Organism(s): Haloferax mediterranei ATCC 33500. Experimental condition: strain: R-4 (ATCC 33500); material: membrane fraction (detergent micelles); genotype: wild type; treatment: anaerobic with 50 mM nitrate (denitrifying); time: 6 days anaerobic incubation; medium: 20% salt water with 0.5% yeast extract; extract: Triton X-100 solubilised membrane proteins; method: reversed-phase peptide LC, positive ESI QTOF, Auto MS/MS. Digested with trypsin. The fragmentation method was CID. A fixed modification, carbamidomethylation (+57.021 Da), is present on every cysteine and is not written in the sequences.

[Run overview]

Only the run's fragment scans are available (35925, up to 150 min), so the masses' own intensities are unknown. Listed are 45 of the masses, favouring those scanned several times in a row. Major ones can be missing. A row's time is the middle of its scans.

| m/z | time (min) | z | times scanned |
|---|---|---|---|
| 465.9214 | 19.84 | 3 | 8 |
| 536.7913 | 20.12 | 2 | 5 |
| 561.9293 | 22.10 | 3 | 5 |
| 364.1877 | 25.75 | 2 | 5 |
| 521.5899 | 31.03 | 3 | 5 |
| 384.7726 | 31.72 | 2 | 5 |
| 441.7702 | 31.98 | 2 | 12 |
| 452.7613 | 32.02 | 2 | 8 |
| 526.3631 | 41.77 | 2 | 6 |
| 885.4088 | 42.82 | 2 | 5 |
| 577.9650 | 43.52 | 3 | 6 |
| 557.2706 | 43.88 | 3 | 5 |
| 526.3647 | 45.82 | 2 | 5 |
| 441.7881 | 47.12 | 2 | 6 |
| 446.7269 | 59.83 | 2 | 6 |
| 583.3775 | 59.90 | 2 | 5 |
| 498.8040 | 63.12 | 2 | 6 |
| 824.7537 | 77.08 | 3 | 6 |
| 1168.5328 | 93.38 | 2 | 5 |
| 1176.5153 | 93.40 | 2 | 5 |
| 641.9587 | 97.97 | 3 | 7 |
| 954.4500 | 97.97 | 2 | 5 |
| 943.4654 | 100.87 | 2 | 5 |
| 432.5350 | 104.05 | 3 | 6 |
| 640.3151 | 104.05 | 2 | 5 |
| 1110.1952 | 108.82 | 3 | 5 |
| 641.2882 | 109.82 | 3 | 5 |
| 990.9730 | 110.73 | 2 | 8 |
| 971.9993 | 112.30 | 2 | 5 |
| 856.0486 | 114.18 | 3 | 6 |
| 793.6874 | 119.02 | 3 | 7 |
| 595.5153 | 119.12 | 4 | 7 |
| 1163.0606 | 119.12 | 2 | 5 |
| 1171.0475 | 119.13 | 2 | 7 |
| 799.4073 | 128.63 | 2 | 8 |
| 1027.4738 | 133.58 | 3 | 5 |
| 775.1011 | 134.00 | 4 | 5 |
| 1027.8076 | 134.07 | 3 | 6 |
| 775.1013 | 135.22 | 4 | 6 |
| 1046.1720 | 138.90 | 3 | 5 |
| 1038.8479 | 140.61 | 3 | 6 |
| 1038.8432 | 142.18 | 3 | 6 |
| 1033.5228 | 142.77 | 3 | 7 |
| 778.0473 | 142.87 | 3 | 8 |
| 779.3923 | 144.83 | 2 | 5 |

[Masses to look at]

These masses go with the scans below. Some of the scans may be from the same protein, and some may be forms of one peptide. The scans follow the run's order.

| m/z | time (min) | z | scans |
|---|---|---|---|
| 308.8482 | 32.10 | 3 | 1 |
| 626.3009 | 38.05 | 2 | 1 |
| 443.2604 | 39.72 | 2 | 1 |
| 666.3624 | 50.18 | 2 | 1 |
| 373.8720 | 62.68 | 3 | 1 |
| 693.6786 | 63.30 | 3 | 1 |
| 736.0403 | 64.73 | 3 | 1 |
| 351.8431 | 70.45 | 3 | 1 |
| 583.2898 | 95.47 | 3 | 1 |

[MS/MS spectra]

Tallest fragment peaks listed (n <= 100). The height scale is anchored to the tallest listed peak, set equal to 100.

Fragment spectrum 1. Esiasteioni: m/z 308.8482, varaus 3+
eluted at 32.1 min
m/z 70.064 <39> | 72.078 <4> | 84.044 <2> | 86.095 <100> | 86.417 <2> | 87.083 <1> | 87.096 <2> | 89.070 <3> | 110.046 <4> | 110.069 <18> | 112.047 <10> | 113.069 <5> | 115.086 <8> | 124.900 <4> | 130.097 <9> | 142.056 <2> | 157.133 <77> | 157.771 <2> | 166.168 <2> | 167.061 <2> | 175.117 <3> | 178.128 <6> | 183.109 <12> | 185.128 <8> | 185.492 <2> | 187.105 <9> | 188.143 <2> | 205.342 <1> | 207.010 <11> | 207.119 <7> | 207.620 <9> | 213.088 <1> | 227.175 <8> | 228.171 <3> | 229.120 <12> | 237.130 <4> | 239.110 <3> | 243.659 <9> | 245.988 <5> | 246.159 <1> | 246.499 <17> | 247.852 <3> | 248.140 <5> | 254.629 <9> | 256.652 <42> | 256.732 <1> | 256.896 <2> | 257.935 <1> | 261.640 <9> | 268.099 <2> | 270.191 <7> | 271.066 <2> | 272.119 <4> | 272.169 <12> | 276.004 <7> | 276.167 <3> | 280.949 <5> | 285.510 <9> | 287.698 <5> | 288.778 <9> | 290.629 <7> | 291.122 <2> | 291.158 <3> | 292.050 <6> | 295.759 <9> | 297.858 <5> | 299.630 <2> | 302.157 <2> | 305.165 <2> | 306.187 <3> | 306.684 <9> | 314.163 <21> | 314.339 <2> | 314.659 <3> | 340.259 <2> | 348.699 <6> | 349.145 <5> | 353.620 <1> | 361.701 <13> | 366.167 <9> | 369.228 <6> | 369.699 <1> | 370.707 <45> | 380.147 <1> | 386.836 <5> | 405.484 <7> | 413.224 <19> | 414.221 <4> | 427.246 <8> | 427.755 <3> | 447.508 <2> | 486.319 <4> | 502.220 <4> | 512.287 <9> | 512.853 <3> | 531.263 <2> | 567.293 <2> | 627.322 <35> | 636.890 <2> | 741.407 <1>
Suggested sequence: AILDVHTR
Assignment confidence: firm
Peaks accounted for: 72.078 = Imm-V; 86.095 = Imm-L/I; 110.069 = Imm-H; 157.133 = a(2); 175.117 = y(1); 185.128 = b(2); 207.119 = y(3)++; 227.175 = internal-IL; 248.140 = y(4)-NH3++; 256.652 = y(4)++; 276.167 = y(2); 314.163 = y(5)++; 361.701 = y(6)-H2O++; 370.707 = y(6)++; 413.224 = y(3); 427.246 = y(7)++; 512.287 = y(4); 627.322 = y(5)

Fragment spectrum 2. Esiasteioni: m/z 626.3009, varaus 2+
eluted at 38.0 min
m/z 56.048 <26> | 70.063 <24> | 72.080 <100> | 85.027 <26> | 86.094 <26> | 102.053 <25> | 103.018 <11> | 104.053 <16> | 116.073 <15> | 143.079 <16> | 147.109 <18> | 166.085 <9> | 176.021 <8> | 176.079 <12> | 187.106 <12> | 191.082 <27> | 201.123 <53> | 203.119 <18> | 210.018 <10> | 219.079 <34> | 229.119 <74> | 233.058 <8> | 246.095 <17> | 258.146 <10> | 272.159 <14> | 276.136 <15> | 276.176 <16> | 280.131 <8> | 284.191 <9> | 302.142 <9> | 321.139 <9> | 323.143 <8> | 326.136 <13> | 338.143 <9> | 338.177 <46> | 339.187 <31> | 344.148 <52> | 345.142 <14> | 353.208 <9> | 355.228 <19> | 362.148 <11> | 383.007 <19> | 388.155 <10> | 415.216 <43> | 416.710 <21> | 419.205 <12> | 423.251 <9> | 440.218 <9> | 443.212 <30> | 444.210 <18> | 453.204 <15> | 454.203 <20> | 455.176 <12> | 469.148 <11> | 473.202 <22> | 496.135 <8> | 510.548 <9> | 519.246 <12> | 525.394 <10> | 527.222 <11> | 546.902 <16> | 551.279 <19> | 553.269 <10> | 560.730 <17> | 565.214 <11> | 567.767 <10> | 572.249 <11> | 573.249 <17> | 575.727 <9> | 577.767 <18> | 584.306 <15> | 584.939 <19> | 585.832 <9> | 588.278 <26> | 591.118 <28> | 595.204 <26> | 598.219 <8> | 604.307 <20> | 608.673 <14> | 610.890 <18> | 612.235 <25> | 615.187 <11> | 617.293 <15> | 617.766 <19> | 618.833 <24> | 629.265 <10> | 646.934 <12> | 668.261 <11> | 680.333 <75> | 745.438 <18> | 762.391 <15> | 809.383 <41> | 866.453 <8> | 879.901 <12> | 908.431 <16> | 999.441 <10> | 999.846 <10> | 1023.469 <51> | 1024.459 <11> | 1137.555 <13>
Suggested sequence: VEDVEGAVDYR
Assignment confidence: firm
Peaks accounted for: 72.080 = Imm-V; 102.053 = Imm-E; 201.123 = a(2); 229.119 = b(2); 326.136 = b(3)-H2O; 338.177 = y(2); 344.148 = b(3); 415.216 = a(4); 443.212 = b(4); 453.204 = y(3); 567.767 = y(10)-H2O++; 572.249 = b(5); 617.293 = prec-H2O++; 680.333 = y(6); 809.383 = y(7); 908.431 = y(8); 1023.469 = y(9)

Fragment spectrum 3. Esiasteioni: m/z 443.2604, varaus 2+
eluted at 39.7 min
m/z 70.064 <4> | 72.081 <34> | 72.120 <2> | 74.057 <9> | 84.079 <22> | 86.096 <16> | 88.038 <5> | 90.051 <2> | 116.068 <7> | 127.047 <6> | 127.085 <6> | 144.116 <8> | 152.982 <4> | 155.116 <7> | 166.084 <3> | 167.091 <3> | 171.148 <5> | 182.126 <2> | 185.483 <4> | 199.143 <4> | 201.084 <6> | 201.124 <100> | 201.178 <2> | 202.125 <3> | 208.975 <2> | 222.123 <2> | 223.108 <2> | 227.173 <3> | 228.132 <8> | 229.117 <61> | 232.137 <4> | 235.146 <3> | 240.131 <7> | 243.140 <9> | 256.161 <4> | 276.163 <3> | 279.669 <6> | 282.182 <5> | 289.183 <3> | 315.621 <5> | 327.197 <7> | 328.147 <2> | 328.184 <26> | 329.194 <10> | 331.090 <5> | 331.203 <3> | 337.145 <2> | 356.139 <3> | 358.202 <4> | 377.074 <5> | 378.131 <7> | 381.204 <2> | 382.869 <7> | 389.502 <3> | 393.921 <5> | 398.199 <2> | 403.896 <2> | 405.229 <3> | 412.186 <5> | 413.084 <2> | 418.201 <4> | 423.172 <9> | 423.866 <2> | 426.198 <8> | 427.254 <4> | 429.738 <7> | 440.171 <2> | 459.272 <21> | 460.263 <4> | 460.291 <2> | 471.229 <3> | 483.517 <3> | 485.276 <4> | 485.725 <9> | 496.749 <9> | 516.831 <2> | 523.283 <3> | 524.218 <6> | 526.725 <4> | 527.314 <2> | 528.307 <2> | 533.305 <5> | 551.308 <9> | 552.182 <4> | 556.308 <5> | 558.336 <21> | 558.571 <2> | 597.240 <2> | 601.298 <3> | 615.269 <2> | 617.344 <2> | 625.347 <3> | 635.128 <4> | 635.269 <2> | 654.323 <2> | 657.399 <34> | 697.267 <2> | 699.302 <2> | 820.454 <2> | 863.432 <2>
Suggested sequence: DIVVQVGR
Assignment confidence: tentative
Peaks accounted for: 72.081 = Imm-V; 86.096 = Imm-L/I; 88.038 = a(1); 171.148 = internal-VV-CO; 199.143 = internal-VV; 201.124 = a(2); 202.125 = a(2) 13C; 228.132 = internal-VQ; 229.117 = b(2); 232.137 = y(2); 279.669 = y(5)++; 328.184 = b(3); 331.203 = y(3); 427.254 = b(4); 459.272 = y(4); 558.336 = y(5); 657.399 = y(6)

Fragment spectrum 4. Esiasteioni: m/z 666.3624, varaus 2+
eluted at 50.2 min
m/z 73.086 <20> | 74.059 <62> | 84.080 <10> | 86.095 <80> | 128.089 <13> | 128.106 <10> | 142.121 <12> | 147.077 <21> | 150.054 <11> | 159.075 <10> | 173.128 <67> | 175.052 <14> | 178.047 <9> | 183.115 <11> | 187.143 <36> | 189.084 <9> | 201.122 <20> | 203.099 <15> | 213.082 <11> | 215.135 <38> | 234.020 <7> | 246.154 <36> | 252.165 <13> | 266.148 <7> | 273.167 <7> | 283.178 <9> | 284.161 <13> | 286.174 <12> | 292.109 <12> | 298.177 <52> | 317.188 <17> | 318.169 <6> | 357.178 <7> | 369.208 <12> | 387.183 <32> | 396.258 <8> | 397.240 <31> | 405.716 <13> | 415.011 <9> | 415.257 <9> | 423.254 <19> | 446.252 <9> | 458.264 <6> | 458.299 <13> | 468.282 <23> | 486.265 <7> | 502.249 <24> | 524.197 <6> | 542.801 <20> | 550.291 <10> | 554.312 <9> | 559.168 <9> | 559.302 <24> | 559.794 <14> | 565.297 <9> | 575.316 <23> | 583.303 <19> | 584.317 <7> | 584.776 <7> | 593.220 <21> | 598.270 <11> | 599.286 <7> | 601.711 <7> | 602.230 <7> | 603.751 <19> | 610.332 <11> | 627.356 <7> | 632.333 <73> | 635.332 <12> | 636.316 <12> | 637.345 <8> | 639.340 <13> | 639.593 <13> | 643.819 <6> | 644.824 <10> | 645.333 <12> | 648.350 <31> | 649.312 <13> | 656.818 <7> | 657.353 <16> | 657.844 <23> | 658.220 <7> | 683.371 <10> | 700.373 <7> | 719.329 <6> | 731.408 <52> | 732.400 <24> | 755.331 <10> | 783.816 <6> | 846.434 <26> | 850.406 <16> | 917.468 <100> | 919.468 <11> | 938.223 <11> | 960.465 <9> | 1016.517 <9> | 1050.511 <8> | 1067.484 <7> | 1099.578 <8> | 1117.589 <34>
Suggested sequence: LTTVADVGETVAR
Assignment confidence: firm
Peaks accounted for: 74.059 = Imm-T; 86.095 = Imm-L/I; 173.128 = internal-TV-CO; 183.115 = internal-TV-H2O; 187.143 = a(2); 201.122 = internal-TV; 215.135 = b(2); 246.154 = y(2); 298.177 = b(3)-H2O; 397.240 = b(4)-H2O; 415.257 = b(4); 468.282 = b(5)-H2O; 550.291 = y(11)-H2O++; 559.302 = y(11)++; 575.316 = y(5); 583.303 = b(6)-H2O; 632.333 = y(6); 657.353 = prec-H2O++; 657.844 = prec-NH3++; 731.408 = y(7); 846.434 = y(8); 917.468 = y(9); 1099.578 = y(11)-H2O; 1117.589 = y(11)

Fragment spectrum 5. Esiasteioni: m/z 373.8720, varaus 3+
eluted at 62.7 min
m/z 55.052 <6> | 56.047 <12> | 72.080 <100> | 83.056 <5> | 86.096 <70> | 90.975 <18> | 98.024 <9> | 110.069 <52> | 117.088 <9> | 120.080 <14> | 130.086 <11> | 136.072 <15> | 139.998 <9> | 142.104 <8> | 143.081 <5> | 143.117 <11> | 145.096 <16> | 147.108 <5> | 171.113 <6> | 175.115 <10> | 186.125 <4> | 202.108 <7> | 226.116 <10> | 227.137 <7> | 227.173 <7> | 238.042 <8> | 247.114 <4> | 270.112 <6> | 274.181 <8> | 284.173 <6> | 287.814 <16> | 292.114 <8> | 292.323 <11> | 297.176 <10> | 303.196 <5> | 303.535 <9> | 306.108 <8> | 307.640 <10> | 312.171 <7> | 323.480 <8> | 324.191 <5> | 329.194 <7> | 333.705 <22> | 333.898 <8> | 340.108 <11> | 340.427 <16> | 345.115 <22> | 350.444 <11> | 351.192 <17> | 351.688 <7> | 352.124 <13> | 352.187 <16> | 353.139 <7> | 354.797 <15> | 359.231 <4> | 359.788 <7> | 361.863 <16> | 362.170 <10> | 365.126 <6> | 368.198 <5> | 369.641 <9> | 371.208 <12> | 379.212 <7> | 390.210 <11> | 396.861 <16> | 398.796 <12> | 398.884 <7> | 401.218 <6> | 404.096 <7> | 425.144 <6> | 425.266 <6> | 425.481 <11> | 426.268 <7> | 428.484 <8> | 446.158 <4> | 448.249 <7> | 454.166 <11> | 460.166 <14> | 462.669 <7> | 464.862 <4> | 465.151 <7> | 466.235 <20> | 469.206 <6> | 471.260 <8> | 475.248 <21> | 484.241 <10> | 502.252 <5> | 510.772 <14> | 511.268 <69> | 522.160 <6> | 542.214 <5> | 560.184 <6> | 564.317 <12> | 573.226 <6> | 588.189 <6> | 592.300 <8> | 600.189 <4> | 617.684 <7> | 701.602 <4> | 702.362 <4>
Suggested sequence: VATFHFELR
Assignment confidence: good
Peaks accounted for: 72.080 = Imm-V; 86.096 = Imm-L/I; 110.069 = Imm-H; 120.080 = Imm-F; 143.117 = a(2); 171.113 = b(2); 351.192 = y(5)++; 352.187 = b(6)++; 368.198 = prec-NH3+++; 401.218 = b(4)-H2O; 466.235 = y(7)-H2O++; 475.248 = y(7)++; 502.252 = y(8)-NH3++; 510.772 = y(8)++; 564.317 = y(4)

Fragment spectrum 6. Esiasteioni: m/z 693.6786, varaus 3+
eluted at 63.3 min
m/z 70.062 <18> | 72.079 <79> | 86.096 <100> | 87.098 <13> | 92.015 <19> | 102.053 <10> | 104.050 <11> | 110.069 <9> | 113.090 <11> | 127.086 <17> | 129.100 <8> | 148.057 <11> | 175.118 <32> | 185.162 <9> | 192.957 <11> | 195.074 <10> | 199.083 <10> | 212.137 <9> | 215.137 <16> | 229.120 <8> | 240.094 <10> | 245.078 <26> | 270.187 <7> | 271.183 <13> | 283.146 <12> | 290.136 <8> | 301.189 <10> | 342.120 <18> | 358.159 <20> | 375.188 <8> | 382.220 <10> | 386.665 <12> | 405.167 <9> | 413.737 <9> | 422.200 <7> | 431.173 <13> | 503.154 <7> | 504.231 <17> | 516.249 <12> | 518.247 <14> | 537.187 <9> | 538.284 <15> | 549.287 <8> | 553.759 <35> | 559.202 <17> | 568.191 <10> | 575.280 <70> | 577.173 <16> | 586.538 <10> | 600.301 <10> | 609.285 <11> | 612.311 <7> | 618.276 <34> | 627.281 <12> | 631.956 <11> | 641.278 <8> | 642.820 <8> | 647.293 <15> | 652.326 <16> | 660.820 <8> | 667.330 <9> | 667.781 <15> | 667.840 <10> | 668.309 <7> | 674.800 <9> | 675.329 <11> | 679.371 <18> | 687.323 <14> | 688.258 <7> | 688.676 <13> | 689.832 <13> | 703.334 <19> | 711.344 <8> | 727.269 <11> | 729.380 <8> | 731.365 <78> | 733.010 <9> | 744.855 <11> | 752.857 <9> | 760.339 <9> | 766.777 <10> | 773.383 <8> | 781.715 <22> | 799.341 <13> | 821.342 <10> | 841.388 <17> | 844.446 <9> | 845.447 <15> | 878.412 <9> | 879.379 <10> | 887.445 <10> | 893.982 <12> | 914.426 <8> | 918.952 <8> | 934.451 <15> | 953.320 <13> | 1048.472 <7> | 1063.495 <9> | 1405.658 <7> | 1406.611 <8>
Suggested sequence: ATLHNPDEIDELGVAVDDR
Assignment confidence: good
Peaks accounted for: 72.079 = Imm-V; 86.096 = Imm-L/I; 87.098 = Imm-L/I 13C; 102.053 = Imm-E; 110.069 = Imm-H; 175.118 = y(1); 358.159 = internal-DEI; 375.188 = b(7)++; 405.167 = y(3); 504.231 = y(4); 553.759 = b(10)++; 575.280 = y(5); 609.285 = b(11)-H2O++; 618.276 = b(11)++; 703.334 = b(13)++; 731.365 = y(7); 752.857 = b(14)++; 844.446 = y(8); 878.412 = b(8); 1405.658 = b(13)

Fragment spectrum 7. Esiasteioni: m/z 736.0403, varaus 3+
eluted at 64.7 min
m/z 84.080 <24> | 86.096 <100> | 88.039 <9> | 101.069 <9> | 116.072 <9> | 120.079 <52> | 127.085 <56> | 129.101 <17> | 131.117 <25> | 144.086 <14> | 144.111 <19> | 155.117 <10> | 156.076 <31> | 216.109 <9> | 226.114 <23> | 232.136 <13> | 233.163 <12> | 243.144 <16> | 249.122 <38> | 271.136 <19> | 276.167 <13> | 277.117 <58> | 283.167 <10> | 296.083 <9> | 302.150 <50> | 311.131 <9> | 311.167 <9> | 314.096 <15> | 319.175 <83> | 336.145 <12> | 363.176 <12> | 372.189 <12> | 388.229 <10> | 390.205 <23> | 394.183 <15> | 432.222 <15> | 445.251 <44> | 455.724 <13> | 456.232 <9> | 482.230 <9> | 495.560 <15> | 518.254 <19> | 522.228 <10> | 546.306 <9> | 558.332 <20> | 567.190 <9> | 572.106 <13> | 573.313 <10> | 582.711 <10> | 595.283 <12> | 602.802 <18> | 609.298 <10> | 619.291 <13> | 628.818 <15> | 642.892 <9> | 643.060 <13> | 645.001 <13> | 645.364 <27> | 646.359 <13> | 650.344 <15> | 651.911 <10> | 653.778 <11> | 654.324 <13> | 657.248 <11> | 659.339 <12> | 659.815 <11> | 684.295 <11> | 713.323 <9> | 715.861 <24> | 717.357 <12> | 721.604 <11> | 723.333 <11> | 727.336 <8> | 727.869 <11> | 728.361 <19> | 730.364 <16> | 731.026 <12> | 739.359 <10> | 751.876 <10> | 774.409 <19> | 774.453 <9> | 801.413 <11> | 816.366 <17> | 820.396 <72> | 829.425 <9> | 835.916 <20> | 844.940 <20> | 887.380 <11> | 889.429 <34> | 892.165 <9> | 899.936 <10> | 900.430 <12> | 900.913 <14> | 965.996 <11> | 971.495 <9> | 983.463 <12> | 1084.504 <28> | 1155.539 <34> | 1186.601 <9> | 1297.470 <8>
Suggested sequence: EFIQSVNKEEIDESIGNVR
Assignment confidence: firm
Peaks accounted for: 84.080 = Imm-K-NH3; 86.096 = Imm-L/I; 88.039 = Imm-D; 101.069 = Imm-Q; 120.079 = Imm-F; 249.122 = a(2); 277.117 = b(2); 372.189 = b(3)-H2O; 388.229 = y(3); 390.205 = b(3); 445.251 = y(4); 518.254 = b(4); 558.332 = y(5); 602.802 = b(10)++; 645.364 = y(6); 650.344 = b(11)-H2O++; 659.339 = b(11)++; 730.364 = prec-NH3+++; 751.876 = y(13)++; 774.409 = y(7); 801.413 = y(14)++; 816.366 = b(14)-NH3++; 835.916 = y(15)-H2O++; 844.940 = y(15)++; 889.429 = y(8); 899.936 = y(16)-H2O++; 900.430 = y(16)-NH3++

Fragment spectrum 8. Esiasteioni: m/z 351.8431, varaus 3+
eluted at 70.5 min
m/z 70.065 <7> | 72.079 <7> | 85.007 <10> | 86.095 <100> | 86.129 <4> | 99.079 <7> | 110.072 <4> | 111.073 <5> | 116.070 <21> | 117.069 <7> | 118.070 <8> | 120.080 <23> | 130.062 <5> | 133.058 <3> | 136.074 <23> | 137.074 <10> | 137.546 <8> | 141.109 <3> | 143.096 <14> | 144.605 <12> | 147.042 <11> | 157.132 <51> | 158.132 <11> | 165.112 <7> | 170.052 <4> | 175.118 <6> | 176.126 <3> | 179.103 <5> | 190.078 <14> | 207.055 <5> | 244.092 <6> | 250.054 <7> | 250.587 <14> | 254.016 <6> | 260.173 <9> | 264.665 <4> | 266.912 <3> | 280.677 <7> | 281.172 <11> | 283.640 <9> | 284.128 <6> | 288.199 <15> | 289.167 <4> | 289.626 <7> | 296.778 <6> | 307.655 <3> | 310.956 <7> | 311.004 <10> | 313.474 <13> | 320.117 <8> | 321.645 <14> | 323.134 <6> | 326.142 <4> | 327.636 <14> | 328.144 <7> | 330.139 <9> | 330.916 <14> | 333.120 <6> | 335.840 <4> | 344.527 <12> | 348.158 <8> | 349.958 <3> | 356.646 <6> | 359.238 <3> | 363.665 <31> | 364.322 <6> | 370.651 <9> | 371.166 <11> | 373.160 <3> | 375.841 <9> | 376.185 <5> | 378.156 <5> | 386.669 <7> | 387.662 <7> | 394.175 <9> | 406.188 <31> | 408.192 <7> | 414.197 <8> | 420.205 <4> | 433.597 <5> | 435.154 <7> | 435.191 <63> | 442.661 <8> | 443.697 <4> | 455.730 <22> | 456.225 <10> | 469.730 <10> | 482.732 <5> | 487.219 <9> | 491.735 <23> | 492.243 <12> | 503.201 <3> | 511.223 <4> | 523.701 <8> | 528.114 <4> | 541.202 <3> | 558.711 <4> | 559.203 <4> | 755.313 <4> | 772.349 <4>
Suggested sequence: VDLERDLR and a potassium ion in place of a proton (+37.956 Da), position not fixed by the fragments
Assignment confidence: speculative
Peaks accounted for: 72.079 = Imm-V; 86.095 = Imm-L/I; 144.605 = y(2)++; 175.118 = y(1); 288.199 = y(2); 326.142 = b(5)++; 363.665 = y(5)++; 420.205 = y(6)++

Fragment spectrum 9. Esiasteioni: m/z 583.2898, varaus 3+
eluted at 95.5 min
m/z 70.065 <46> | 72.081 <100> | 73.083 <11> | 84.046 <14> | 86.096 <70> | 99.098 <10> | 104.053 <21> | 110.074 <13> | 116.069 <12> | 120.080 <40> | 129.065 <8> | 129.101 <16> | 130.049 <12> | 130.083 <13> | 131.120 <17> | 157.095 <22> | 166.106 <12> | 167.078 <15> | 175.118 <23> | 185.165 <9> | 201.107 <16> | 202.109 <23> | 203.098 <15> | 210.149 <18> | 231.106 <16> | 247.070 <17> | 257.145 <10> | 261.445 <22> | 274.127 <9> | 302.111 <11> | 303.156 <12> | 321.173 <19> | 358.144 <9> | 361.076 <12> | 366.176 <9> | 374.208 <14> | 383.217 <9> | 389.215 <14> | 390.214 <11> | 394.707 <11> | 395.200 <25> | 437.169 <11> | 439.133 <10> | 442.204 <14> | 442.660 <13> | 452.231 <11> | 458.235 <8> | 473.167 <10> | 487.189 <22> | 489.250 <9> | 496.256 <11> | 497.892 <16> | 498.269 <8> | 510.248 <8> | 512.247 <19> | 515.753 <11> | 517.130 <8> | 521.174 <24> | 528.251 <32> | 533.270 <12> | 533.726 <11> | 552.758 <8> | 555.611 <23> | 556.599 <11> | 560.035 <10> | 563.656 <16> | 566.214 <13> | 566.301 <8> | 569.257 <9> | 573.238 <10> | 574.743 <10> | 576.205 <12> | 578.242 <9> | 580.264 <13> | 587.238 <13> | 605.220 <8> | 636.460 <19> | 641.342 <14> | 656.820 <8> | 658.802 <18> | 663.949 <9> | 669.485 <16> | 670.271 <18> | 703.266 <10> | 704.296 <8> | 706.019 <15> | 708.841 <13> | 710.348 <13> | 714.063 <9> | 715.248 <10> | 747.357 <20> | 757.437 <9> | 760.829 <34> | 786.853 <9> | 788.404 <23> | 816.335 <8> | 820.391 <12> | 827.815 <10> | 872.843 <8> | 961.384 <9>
Suggested sequence: no peptide assigned

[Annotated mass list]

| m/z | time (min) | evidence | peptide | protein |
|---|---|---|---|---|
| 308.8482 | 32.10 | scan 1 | AILDVHTR | spoVK |
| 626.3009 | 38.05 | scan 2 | VEDVEGAVDYR | ligA |
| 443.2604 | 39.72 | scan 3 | DIVVQVGR (uncertain) | ligA, if the peptide is right |
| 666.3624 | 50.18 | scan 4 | LTTVADVGETVAR | ligA |
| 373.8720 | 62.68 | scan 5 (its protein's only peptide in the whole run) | VATFHFELR | DUF1684 domain-containing protein (I3R7C9) (rests on one peptide) |
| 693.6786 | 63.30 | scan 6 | ATLHNPDEIDELGVAVDDR | ligA |
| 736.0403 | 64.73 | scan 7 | EFIQSVNKEEIDESIGNVR | spoVK |
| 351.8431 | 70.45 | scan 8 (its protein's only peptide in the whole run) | VDLERDLR and a potassium ion in place of a proton (+37.956 Da), position not fixed by the fragments (only a guess) | boa, if the peptide is right (rests on one peptide) |
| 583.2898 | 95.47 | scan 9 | no label | - |

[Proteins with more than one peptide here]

- Scans 1 and 7: 2 peptides of AAA family ATPase (spoVK, I3R831). These scans cover residues 640-647 and 686-704 of its 754 residues.
- Scans 2, 4 and 6: 3 peptides of DNA ligase (ligA, I3R8X3). These scans cover residues 281-291, 377-395 and 571-583 of its 699 residues. Scan 3 may belong here too.